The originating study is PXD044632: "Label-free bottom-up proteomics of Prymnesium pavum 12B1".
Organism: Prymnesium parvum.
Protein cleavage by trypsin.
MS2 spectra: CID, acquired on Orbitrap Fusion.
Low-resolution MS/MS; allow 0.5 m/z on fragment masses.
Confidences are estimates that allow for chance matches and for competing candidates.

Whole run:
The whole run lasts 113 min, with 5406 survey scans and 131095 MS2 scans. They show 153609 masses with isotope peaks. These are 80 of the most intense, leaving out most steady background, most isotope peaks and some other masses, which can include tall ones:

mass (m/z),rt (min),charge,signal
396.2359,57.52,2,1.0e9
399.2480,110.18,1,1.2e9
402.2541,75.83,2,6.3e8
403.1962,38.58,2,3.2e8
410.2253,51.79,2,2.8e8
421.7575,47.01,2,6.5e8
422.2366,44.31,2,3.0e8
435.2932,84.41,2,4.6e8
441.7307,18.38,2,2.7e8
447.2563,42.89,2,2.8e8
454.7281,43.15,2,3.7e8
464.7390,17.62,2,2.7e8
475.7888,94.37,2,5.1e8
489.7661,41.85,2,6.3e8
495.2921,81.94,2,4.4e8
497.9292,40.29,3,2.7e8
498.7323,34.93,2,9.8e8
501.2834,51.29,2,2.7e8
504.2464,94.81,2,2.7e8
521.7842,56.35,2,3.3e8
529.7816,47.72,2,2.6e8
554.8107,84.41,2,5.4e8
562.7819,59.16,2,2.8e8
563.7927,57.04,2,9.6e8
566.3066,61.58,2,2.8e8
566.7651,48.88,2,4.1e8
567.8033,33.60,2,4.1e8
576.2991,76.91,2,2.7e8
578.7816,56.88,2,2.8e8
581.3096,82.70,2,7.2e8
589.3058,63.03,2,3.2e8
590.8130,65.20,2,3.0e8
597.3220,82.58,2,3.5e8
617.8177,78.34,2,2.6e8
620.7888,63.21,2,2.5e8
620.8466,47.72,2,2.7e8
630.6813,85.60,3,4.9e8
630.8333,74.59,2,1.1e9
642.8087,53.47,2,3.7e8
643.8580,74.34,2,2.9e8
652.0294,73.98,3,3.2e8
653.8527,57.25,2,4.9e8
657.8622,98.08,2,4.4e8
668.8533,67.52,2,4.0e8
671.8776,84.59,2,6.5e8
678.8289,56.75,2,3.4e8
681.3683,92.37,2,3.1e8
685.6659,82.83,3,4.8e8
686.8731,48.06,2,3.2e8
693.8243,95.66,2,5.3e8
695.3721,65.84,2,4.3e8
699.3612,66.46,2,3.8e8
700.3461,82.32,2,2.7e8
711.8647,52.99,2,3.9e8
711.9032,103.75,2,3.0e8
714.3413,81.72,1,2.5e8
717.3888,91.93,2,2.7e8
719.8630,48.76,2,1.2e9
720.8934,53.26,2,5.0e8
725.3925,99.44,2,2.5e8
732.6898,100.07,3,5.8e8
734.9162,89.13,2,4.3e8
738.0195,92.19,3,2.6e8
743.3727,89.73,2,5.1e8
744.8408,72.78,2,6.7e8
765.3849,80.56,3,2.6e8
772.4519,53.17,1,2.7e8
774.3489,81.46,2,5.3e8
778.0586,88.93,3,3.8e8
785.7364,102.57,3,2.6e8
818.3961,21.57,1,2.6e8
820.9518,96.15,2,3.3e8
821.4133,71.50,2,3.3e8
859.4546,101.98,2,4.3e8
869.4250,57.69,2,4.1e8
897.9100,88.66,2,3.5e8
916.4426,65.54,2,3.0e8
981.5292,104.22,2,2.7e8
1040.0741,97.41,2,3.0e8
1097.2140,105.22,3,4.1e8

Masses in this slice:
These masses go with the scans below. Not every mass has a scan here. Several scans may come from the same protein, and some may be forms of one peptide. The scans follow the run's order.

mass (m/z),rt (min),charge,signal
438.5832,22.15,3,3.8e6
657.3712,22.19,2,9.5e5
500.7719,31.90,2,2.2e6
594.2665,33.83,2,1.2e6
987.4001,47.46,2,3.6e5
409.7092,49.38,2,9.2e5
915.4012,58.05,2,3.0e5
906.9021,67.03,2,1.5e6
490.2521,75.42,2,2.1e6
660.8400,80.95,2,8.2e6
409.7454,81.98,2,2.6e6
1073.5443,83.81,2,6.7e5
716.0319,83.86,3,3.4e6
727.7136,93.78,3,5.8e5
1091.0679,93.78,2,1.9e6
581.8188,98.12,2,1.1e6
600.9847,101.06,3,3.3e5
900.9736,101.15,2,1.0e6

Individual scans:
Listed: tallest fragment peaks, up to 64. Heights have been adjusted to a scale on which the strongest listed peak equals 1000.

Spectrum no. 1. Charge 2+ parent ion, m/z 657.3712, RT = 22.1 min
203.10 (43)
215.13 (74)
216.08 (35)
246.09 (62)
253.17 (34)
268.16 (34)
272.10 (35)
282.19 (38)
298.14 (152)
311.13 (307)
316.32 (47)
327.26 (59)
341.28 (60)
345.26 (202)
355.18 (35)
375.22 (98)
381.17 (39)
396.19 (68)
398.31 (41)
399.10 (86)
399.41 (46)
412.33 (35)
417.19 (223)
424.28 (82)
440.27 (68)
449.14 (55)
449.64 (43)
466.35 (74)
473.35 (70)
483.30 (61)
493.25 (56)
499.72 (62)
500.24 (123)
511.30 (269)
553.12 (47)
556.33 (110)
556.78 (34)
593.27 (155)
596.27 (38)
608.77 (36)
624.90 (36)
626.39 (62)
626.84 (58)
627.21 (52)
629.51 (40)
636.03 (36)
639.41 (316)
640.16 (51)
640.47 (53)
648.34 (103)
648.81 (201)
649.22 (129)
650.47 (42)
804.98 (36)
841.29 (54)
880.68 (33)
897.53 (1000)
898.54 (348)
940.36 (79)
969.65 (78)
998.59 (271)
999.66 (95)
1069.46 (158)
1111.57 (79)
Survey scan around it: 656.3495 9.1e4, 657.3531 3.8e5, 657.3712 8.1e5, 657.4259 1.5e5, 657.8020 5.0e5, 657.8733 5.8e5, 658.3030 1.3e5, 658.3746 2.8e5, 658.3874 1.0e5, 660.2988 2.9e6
Top hit: TTITPGNGVKPTK
Match confidence: 0.99
Protein: peptidylprolyl isomerase (AB1Y20_014049, A0AB34IF08)
Matched peaks: y9 at 897.53, y9 M+1 at 898.54, y10 at 998.59, b4 at 417.19, y3 at 345.26, b3-H2O at 298.14, p-NH3 2+ at 649.22, y10 2+ at 500.24, y11 2+ at 556.33, p-H2O 2+ at 648.34, y10 M+1 at 999.66, b4-H2O at 399.10, y11 at 1111.57, b10 at 969.65, y4 at 473.35, y3-H2O at 327.26, b3 at 316.32, b2 at 203.10, y6 at 629.51

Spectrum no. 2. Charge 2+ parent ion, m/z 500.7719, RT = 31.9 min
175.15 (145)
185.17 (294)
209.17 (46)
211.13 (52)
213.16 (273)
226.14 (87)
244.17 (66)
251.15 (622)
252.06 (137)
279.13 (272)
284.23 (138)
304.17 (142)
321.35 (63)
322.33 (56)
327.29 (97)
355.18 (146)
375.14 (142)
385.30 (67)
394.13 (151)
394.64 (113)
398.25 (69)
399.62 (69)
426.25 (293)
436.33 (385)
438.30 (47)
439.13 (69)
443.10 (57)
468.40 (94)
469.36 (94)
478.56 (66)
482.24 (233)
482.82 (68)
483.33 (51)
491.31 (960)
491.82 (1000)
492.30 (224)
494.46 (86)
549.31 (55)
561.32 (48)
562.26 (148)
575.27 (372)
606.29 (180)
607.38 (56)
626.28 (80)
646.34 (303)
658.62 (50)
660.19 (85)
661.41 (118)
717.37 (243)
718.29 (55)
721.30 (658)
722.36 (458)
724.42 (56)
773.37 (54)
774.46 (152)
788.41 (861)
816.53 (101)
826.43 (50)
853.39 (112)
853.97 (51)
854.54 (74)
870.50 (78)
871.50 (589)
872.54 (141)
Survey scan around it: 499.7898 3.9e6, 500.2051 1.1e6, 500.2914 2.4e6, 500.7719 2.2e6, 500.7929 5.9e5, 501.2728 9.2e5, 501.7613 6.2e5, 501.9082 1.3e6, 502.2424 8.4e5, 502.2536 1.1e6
Top hit: VLAAAAEAER
Match confidence: 0.99
Protein: Myosin motor domain-containing protein (AB1Y20_007233, A0AB34IVI2)
Matched peaks: p-H2O 2+ at 491.82, y8 at 788.41, y5 at 575.27, y6 at 646.34, a2 at 185.17, b5 at 426.25, b2 at 213.16, y7 at 717.37, b4 at 355.18, y1 at 175.15, y2 at 304.17, y3 at 375.14, b3 at 284.23, y8 2+ at 394.64, a4 at 327.29, b7 at 626.28, a5 at 398.25, y7 M+1 at 718.29, b9 at 826.43

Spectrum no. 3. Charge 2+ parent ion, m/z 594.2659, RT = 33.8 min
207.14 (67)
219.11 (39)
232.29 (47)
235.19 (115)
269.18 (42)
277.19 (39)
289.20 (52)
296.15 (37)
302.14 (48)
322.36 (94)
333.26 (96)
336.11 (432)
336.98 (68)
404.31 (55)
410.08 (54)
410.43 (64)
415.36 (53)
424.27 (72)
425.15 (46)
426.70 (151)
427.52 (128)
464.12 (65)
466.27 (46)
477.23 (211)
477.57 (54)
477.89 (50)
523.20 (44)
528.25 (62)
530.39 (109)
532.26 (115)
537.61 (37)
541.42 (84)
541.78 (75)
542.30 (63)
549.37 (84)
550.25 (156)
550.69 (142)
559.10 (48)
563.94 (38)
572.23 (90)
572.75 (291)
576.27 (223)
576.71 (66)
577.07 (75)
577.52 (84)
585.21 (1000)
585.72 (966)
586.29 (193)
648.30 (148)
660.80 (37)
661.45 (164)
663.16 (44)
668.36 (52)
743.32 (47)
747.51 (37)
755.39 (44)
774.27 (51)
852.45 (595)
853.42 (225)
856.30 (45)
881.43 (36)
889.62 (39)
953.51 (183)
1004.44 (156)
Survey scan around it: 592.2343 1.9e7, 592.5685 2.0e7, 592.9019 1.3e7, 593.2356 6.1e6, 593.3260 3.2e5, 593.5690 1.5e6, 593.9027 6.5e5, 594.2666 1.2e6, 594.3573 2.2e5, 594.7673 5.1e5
Top hit: AYTPSTYDNR
Match confidence: 0.95
Protein: Myosin motor domain-containing protein (AB1Y20_007233, A0AB34IVI2)
Matched peaks: p-H2O 2+ at 585.21, y7 at 852.45, b3 at 336.11, y7 M+1 at 853.42, y8 2+ at 477.23, y8 at 953.51, y7 2+ at 426.70, b2 at 235.19, y4-H2O at 549.37, a2 at 207.14, y3 at 404.31, b4-H2O at 415.36, y5 at 668.36, y2 at 289.20, y6 at 755.39, b8-H2O at 881.43

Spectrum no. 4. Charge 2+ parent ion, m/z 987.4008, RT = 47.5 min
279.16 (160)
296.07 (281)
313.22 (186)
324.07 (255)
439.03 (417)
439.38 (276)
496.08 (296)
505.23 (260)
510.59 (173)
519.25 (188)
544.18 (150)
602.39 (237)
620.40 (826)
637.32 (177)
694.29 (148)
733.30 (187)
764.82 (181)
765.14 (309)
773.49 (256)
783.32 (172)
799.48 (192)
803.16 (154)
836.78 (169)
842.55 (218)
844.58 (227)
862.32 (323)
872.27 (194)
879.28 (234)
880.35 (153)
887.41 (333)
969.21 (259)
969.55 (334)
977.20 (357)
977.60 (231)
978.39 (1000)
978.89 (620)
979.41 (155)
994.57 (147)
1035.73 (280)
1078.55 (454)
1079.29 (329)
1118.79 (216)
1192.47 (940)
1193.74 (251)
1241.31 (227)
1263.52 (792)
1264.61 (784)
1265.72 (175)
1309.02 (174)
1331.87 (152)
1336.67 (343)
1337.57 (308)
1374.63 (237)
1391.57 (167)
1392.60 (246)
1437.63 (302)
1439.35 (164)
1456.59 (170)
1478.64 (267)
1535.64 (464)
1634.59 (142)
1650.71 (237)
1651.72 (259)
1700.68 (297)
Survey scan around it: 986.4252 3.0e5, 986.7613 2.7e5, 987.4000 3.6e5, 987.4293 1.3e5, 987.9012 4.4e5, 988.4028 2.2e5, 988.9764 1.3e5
Top hit: C(+57.02)YDGSQANTDELTEDQK
Match confidence: 0.99
Protein: Myosin motor domain-containing protein (AB1Y20_007233, A0AB34IVI2)
Matched peaks: p-H2O 2+ at 978.39, y10 at 1192.47, y5 at 620.40, y11 at 1263.52, y11 M+1 at 1264.61, y14 at 1535.64, y9 at 1078.55, b3 at 439.03, y8 at 977.20, y7 at 862.32, b7-NH3 at 765.14, b4 at 496.08, a2 at 296.07, y13 at 1478.64, y15 M+1 at 1651.72, b2 at 324.07, y12-NH3 at 1374.63, y15 at 1650.71, b8-NH3 at 879.28, b11 at 1241.31, y4 at 519.25, y6 at 733.30, y12 at 1391.57, b8-NH3 M+1 at 880.35, b6-NH3 at 694.29

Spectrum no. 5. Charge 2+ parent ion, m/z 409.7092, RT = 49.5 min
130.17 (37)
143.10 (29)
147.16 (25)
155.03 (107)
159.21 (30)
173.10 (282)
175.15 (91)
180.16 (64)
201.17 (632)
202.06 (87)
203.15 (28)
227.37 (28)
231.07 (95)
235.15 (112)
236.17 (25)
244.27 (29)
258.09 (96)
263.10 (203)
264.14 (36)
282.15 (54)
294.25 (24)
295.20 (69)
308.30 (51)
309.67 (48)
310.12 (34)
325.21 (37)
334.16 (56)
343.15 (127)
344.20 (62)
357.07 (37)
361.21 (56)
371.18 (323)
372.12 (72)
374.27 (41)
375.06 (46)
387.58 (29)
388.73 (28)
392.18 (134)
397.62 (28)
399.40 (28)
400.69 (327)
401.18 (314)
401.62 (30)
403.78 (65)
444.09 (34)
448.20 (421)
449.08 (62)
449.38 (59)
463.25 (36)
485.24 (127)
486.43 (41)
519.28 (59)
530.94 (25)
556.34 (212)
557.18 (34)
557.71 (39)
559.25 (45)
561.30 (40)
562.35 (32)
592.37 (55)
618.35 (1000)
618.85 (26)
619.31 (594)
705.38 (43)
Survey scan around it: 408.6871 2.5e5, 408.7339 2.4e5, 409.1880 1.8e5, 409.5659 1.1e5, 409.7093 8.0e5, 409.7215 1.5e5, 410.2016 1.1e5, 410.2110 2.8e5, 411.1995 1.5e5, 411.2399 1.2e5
Top hit: AEGISWR
Match confidence: 0.99
Protein: Myosin motor domain-containing protein (AB1Y20_007233, A0AB34IVI2)
Matched peaks: y5 at 618.35, b2 at 201.17, y3 at 448.20, p-H2O 2+ at 400.69, b4 at 371.18, a2 at 173.10, y2-H2O or a4 at 343.15, b3 at 258.09, y1 at 175.15, b4 M+1 at 372.12, y3 M+1 at 449.08, y2 at 361.21, y4 at 561.30

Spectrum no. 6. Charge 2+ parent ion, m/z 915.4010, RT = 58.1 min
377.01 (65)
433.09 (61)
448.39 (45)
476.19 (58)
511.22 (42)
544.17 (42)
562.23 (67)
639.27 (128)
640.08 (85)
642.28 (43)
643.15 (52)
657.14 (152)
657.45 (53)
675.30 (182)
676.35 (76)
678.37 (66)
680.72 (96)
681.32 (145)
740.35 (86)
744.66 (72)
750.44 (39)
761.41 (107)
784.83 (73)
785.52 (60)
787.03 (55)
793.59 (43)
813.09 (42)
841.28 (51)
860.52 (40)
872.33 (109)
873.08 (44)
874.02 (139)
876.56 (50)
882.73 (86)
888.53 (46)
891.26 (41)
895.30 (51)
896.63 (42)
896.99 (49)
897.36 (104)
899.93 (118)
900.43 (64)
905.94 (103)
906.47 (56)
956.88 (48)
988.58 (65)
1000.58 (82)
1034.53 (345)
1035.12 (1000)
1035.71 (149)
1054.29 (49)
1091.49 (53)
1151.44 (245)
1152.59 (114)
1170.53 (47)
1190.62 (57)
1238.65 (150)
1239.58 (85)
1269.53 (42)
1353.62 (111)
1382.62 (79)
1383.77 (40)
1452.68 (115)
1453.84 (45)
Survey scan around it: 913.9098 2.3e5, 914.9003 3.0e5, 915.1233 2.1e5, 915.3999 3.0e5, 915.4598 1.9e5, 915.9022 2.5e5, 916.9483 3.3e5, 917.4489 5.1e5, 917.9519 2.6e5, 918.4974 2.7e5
Top hit: TFQVDSPGDAATSETM(+15.99)R as its M+1 isotope
Match confidence: 0.99
Protein: Thioredoxin domain-containing protein (AB1Y20_003770, A0AB34J8N4)
Matched peaks: y11 at 1151.44, y12 at 1238.65, y5 at 639.27, y14 at 1452.68, y11 M+1 at 1152.59, y13 at 1353.62, p-H2O 2+ at 905.94, y8 at 882.73, y6 at 740.35, y12 M+1 at 1239.58, b10-H2O at 1000.58, b6 at 678.37, b4 at 476.19, b12 at 1190.62, y14 M+1 at 1453.84, a4 at 448.39

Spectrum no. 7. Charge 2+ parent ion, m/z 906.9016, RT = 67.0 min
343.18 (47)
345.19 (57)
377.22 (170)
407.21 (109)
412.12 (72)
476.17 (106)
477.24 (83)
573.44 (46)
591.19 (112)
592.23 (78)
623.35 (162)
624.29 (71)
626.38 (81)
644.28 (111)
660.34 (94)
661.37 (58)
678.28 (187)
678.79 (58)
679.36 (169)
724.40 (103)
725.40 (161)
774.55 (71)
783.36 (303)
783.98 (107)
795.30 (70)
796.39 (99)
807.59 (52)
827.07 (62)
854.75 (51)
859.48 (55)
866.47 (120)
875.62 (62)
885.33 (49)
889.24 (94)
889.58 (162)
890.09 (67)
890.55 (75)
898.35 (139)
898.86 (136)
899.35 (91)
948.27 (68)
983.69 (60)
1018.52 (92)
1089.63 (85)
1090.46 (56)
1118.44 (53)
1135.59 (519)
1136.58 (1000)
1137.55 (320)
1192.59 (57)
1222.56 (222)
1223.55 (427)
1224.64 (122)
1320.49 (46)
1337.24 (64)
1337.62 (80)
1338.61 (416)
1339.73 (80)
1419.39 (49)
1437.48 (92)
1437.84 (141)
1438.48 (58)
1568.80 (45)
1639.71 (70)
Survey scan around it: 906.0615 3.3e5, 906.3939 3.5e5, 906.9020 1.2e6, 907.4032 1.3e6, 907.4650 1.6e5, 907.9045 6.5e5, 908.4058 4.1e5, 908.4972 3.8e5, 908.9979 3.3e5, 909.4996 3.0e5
Top hit: TFQVDSPGDAATSETMR
Match confidence: 0.99
Protein: Thioredoxin domain-containing protein (AB1Y20_003770, A0AB34J8N4)
Matched peaks: y11 at 1135.59, y12 at 1222.56, b6 at 678.28, b3 at 377.22, y5 at 623.35, y8 at 866.47, b5 at 591.19, y3 at 407.21, b4 at 476.17, y6 at 724.40, b6-H2O at 660.34, b10 at 1018.52, b11 at 1089.63, y13 at 1337.62, y5 M+1 at 624.29, y7 at 795.30, b11 M+1 at 1090.46, y11-NH3 at 1118.44, y13-NH3 at 1320.49, b5-H2O at 573.44

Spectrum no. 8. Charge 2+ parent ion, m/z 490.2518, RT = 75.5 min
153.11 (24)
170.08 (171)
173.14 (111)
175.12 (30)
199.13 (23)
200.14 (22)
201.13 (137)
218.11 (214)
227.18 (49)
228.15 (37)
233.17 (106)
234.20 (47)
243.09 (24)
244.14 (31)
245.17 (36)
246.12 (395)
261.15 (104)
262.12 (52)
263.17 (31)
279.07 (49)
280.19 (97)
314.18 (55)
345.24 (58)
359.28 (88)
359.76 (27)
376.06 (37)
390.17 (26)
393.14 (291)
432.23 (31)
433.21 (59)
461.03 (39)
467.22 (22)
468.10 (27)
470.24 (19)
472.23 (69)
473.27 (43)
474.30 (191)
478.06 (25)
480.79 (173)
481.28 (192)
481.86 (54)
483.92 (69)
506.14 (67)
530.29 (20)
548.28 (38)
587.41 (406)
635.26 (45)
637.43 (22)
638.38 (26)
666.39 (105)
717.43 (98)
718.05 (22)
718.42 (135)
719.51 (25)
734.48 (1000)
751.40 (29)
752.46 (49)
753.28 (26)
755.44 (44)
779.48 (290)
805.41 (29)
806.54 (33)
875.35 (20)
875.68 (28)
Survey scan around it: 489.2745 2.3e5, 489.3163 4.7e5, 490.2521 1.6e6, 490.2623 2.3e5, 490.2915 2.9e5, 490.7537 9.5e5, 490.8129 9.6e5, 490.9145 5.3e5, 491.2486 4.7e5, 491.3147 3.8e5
Top hit: NMFLEVAR
Match confidence: 0.99
Protein: Thioredoxin domain-containing protein (AB1Y20_003770, A0AB34J8N4)
Matched peaks: y6 at 734.48, y5 at 587.41, b2 or y2 at 246.12, b3 at 393.14, a2 at 218.11, p-H2O 2+ at 481.28, y4 at 474.30, y6-NH3 or b6-NH3 at 717.43, y3 at 345.24, b5 at 635.26, y1 at 175.12, b7 at 805.41

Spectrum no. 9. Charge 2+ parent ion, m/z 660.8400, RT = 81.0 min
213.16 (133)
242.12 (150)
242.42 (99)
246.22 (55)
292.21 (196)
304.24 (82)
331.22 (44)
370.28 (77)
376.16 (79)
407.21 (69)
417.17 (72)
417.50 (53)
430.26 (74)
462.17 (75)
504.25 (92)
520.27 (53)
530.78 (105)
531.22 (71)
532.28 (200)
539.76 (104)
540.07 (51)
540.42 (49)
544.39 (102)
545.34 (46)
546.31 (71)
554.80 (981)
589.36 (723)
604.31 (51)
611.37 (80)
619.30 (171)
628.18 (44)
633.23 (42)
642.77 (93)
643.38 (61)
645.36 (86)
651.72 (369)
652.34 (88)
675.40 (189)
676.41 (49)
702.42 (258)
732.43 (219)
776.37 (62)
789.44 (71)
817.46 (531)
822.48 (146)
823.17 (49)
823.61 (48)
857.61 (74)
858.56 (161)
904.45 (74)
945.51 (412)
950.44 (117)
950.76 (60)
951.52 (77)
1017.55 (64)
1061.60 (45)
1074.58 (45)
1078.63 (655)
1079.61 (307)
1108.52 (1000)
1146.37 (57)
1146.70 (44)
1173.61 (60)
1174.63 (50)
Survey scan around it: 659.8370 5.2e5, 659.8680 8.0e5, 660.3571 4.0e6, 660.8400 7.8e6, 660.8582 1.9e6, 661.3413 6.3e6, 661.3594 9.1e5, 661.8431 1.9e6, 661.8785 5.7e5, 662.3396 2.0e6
Top hit: VIYQDLGDLER
Match confidence: 0.99
Protein: Amidophosphoribosyltransferase (AB1Y20_022375, A0AB34JIM6)
Matched peaks: y9 at 1108.52, y9 2+ at 554.80, y5 at 589.36, y7 at 817.46, y8 at 945.51, p-H2O 2+ at 651.72, y6 at 702.42, b6 at 732.43, y4 at 532.28, b5 at 619.30, b2 at 213.16, b4 at 504.25, y2 at 304.24, y10 2+ at 611.37, b3 at 376.16, b8 at 904.45, y3 at 417.17, b7 at 789.44, b9 at 1017.55, b10 at 1146.70

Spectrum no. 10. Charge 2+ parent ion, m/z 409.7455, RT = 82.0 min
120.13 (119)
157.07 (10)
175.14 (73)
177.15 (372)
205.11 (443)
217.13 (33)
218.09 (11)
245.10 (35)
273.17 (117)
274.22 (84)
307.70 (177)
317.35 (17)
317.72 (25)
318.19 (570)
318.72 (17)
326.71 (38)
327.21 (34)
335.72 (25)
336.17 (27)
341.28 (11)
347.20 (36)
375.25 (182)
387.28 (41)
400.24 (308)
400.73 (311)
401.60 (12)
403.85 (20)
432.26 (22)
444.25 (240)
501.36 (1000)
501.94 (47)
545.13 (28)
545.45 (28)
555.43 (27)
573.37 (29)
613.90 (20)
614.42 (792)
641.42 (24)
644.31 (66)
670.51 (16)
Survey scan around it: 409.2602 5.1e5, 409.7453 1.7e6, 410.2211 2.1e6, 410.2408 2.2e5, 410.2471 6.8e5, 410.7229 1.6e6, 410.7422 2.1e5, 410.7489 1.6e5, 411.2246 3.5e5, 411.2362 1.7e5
Top hit: GFLGGLVR
Match confidence: 0.99
Protein: Myosin motor domain-containing protein (AB1Y20_007233, A0AB34IVI2)
Matched peaks: y5 at 501.36, y6 at 614.42, b3 at 318.19, b2 at 205.11, a2 at 177.15, p-H2O 2+ at 400.73, y4 at 444.25, b4 at 375.25, y6 2+ at 307.70, F immonium at 120.13, y2 at 274.22, y1 at 175.14, b7 at 644.31, y3 at 387.28, a4 at 347.20, b6 at 545.45, b5 at 432.26

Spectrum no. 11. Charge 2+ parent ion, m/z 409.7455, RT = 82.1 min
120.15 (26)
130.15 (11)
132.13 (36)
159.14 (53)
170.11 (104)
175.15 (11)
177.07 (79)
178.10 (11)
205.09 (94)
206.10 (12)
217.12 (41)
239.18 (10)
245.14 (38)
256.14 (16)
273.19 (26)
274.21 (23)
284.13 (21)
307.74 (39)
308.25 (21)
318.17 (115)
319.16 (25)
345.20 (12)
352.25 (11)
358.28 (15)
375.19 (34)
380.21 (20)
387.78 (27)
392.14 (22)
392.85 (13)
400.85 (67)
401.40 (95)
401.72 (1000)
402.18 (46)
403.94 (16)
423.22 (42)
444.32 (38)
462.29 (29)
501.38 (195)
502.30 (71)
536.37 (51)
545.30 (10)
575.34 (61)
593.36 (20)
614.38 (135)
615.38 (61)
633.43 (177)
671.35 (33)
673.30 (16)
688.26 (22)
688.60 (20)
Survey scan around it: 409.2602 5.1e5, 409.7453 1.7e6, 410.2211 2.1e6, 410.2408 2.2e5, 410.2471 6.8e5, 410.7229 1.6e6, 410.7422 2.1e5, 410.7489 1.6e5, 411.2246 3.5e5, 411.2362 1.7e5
The same precursor as scan 10 and at about the same time. The peaks in common include that scan's b4, b6, y1, y2, y4, y5, y6 and y6 2+.
Top hit: GFLGGLVR
Match confidence: 0.98
Protein: Myosin motor domain-containing protein (AB1Y20_007233, A0AB34IVI2)
Matched peaks: p-NH3 2+ at 401.72, y5 at 501.38, y6 at 614.38, b3 at 318.17, b2 at 205.09, a2 at 177.07, y5 M+1 at 502.30, p-H2O 2+ at 400.85, y6 M+1 at 615.38, y6 2+ at 307.74, y4 at 444.32, b4 at 375.19, F immonium at 120.15, y2 at 274.21, y1 at 175.15, b6 at 545.30

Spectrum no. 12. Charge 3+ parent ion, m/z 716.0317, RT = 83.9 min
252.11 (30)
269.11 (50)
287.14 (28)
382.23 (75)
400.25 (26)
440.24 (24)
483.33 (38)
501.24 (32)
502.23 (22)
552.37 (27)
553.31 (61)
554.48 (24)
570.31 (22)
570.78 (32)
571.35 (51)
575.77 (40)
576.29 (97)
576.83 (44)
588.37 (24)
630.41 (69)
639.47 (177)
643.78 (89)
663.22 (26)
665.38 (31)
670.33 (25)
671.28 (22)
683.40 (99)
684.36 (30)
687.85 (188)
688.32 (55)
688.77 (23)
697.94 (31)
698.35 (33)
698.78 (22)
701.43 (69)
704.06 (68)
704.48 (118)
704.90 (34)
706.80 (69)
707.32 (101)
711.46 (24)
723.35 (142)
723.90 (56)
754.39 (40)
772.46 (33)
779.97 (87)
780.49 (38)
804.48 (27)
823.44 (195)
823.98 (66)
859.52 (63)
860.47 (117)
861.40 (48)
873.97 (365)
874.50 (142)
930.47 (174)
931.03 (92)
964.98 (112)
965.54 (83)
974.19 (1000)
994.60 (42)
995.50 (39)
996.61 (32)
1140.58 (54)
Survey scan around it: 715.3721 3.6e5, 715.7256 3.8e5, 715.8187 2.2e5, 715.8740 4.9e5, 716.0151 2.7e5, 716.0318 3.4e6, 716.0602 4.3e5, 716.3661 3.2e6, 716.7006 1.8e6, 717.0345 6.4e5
Top hit: AQSLTSIAPHPYALAESAYR
Match confidence: 0.99
Protein: Myosin motor domain-containing protein (AB1Y20_007233, A0AB34IVI2)
Matched peaks: y18 2+ at 974.19, y16 2+ at 873.97, y15 2+ at 823.44, y12 2+ at 687.85, y11 2+ at 639.47, y17 2+ at 930.47, y13 2+ at 723.35, b17-H2O 2+ at 860.47, y18-H2O 2+ at 964.98, b7-H2O at 683.40, y18-H2O 3+ at 643.78, y14 2+ at 779.97, b4-H2O at 382.23, b7 at 701.43, y10 at 1140.58, b3-H2O at 269.11, b8-H2O at 754.39, b5-H2O at 483.33, b8 at 772.46, y10 2+ at 570.78, b5 at 501.24, b3 at 287.14, b11 2+ at 552.37, b4 at 400.25, b6 at 588.37, b6-H2O at 570.31

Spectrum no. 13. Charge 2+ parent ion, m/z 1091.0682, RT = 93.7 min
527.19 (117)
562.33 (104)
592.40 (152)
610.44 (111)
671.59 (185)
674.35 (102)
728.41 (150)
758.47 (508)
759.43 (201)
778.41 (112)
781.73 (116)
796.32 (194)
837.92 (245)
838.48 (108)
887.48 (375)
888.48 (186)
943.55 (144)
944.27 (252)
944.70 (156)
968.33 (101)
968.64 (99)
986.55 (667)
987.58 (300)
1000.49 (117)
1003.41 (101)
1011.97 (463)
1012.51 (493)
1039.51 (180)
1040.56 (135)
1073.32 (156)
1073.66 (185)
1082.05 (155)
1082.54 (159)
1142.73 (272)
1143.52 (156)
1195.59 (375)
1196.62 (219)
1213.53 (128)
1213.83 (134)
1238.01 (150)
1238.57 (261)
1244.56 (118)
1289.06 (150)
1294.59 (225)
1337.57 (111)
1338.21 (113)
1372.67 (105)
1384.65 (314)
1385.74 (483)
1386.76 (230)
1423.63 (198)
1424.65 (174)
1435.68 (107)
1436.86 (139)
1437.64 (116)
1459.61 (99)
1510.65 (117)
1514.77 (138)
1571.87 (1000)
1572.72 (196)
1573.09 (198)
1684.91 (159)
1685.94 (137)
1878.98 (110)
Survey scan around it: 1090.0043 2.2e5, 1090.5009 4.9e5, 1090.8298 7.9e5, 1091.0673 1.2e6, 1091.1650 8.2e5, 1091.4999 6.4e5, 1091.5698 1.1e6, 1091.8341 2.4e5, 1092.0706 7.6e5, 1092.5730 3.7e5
Top hit: ASPLGAIGEGDAGVVESPTGLGVK
Match confidence: 0.99
Protein: Myosin motor domain-containing protein (AB1Y20_007233, A0AB34IVI2)
Matched peaks: y17 at 1571.87, y10 at 986.55, y8 at 758.47, y22 2+ at 1012.51, y15 at 1385.74, y9 at 887.48, b14 at 1195.59, y10 M+1 at 987.58, y12 at 1142.73, y15 M+1 at 1386.76, b15 at 1294.59, b14 M+1 at 1196.62, y8 M+1 at 759.43, b16 at 1423.63, y17 M+1 at 1572.72, b9 at 796.32, y9 M+1 at 888.48, y7 at 671.59, b12 at 1039.51, b16 M+1 at 1424.65, y18 at 1684.91, p-H2O 2+ at 1082.05, b7-H2O at 592.40, y16 at 1514.77, y18 M+1 at 1685.94, b12 M+1 at 1040.56, y13 at 1213.83, b17 at 1510.65, b9-H2O at 778.41, b7 at 610.44, b21 at 1878.98, b11 at 968.33

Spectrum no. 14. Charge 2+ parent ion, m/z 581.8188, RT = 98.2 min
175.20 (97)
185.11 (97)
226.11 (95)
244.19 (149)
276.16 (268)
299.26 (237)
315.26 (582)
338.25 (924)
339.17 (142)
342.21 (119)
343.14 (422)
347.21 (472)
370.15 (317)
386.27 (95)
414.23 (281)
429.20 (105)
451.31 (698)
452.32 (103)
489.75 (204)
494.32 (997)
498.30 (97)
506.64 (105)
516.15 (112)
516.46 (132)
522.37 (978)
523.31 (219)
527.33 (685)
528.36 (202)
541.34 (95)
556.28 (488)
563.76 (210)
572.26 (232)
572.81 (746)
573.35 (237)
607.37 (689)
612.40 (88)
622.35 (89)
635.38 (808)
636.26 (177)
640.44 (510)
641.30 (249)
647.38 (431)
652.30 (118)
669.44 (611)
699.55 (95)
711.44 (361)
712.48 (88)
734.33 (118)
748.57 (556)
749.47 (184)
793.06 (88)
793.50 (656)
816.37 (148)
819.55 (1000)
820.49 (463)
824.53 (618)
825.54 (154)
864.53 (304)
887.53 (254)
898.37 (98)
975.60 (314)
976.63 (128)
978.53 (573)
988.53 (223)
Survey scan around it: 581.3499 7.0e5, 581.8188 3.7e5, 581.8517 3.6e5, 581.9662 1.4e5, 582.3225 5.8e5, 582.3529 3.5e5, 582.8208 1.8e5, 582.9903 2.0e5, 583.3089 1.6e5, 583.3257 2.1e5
Top hit: AINAWLFATR
Match confidence: 0.99
Protein: Myosin motor domain-containing protein (AB1Y20_007233, A0AB34IVI2)
Matched peaks: y4 at 494.32, p-H2O 2+ at 572.81, y5 at 607.37, y6 at 793.50, b6 at 669.44, y8 at 978.53, b5 at 556.28, y3 at 347.21, b4 at 370.15, y7 at 864.53, y2 at 276.16, b8 at 887.53, b3 at 299.26, b9 at 988.53, y8 2+ at 489.75, b7 at 816.37, a4 at 342.21, b6-NH3 at 652.30, y1 at 175.20, b2 at 185.11

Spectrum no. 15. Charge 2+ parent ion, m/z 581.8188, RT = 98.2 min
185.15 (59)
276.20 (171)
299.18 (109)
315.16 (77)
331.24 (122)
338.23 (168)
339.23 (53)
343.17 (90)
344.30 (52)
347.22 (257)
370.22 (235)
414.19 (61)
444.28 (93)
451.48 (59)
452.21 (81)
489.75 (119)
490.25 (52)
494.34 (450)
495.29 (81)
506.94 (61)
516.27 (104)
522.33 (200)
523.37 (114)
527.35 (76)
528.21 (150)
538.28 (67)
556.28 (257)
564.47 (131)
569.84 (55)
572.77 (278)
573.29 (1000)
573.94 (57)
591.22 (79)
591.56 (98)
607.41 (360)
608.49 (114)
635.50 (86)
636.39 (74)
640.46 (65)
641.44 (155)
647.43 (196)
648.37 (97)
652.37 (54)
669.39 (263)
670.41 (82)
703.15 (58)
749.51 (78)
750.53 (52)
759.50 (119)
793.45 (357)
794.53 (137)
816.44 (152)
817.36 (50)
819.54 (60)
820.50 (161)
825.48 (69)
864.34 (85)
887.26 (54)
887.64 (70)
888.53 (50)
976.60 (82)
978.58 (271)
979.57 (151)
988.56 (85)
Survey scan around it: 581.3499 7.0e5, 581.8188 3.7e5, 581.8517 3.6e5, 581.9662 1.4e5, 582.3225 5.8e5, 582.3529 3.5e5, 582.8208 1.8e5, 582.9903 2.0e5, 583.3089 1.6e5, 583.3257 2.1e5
Same precursor as scan 14 and at about the same time. Shared peaks include scan 14's y2, y3, y4, y5, y6, y7, y8 and y8 2+.
Top hit: AINAWLFATR
Match confidence: 0.99
Protein: Myosin motor domain-containing protein (AB1Y20_007233, A0AB34IVI2)
Matched peaks: p-H2O 2+ at 573.29, y4 at 494.34, y5 at 607.41, y6 at 793.45, y8 at 978.58, b6 at 669.39, y3 at 347.22, b5 at 556.28, b4 at 370.22, y2 at 276.20, a6 at 641.44, b7 at 816.44, y8 M+1 at 979.57, y6 M+1 at 794.53, y8 2+ at 489.75, y5 M+1 at 608.49, b3 at 299.18, b9 at 988.56, y7 at 864.34, b6 M+1 at 670.41, y4 M+1 at 495.29, b8 at 887.64, b5-H2O at 538.28, b2 at 185.15, b6-NH3 at 652.37, b8 M+1 at 888.53, b7 M+1 at 817.36

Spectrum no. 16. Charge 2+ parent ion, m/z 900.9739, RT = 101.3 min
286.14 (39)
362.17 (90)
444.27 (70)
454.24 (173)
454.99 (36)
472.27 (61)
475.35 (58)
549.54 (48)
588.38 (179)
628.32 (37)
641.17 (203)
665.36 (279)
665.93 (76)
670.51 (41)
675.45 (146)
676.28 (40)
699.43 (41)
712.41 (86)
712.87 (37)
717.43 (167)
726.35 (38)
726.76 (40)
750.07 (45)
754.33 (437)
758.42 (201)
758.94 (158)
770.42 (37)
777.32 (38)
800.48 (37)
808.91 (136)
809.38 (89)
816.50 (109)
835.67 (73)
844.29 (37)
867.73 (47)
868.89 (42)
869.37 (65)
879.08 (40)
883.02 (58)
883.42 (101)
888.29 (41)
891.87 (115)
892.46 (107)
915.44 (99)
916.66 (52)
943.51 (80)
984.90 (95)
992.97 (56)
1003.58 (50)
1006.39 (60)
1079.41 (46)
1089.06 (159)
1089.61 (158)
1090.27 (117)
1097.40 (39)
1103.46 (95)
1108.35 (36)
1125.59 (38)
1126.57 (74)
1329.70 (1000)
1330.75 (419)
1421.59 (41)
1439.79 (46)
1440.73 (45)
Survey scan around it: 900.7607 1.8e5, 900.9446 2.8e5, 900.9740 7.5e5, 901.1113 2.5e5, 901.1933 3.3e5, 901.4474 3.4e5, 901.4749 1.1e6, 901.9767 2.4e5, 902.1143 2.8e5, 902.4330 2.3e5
Top hit: AITWPDNSGAISLISQK
Match confidence: 0.99
Protein: Myosin motor domain-containing protein (AB1Y20_007233, A0AB34IVI2)
Matched peaks: y13 at 1329.70, y13 M+1 at 1330.75, y13 2+ at 665.36, y14 2+ at 758.42, y5 at 588.38, b4-H2O at 454.24, y6 at 675.45, y15 2+ at 808.91, p-H2O 2+ at 891.87, y3 at 362.17, b11 at 1126.57, a4 at 444.27, b4 at 472.27, y4 at 475.35, y10 at 1003.58, b14 at 1439.79, b14 M+1 at 1440.73, y6 M+1 at 676.28, b3 at 286.14

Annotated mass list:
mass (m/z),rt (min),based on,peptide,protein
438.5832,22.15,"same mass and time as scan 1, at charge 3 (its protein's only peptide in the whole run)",TTITPGNGVKPTK,peptidylprolyl isomerase (A0AB34IF08) (rests on one peptide)
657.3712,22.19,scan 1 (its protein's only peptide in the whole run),TTITPGNGVKPTK,peptidylprolyl isomerase (A0AB34IF08) (rests on one peptide)
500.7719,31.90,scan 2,VLAAAAEAER,Myosin motor domain-containing protein (A0AB34IVI2)
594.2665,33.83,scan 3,AYTPSTYDNR,Myosin motor domain-containing protein (A0AB34IVI2)
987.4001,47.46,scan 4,C(+57.02)YDGSQANTDELTEDQK,Myosin motor domain-containing protein (A0AB34IVI2)
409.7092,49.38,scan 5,AEGISWR,Myosin motor domain-containing protein (A0AB34IVI2)
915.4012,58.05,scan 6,TFQVDSPGDAATSETM(+15.99)R as its M+1 isotope,Thioredoxin domain-containing protein (A0AB34J8N4)
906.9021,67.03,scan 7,TFQVDSPGDAATSETMR,Thioredoxin domain-containing protein (A0AB34J8N4)
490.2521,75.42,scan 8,NMFLEVAR,Thioredoxin domain-containing protein (A0AB34J8N4)
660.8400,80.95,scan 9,VIYQDLGDLER,Amidophosphoribosyltransferase (A0AB34JIM6)
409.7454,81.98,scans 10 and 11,GFLGGLVR,Myosin motor domain-containing protein (A0AB34IVI2)
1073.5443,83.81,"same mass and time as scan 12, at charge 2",AQSLTSIAPHPYALAESAYR,Myosin motor domain-containing protein (A0AB34IVI2)
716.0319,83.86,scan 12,AQSLTSIAPHPYALAESAYR,Myosin motor domain-containing protein (A0AB34IVI2)
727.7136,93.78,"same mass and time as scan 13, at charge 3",ASPLGAIGEGDAGVVESPTGLGVK,Myosin motor domain-containing protein (A0AB34IVI2)
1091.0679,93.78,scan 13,ASPLGAIGEGDAGVVESPTGLGVK,Myosin motor domain-containing protein (A0AB34IVI2)
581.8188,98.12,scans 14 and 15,AINAWLFATR,Myosin motor domain-containing protein (A0AB34IVI2)
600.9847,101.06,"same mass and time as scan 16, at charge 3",AITWPDNSGAISLISQK,Myosin motor domain-containing protein (A0AB34IVI2)
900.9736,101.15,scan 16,AITWPDNSGAISLISQK,Myosin motor domain-containing protein (A0AB34IVI2)

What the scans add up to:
- Scans 2, 3, 4, 5, 10, 11, 12, 13, 14, 15 and 16: 9 peptides of Myosin motor domain-containing protein (AB1Y20_007233, A0AB34IVI2). These scans cover residues 165-172, 317-336, 557-580, 720-743, 1106-1115, 1274-1283, 1338-1354 and 1472-1481 of its 1535 residues.
- Scans 6, 7 and 8: 2 peptides of Thioredoxin domain-containing protein (AB1Y20_003770, A0AB34J8N4). These scans cover residues 167-174 and 339-355 of its 447 residues.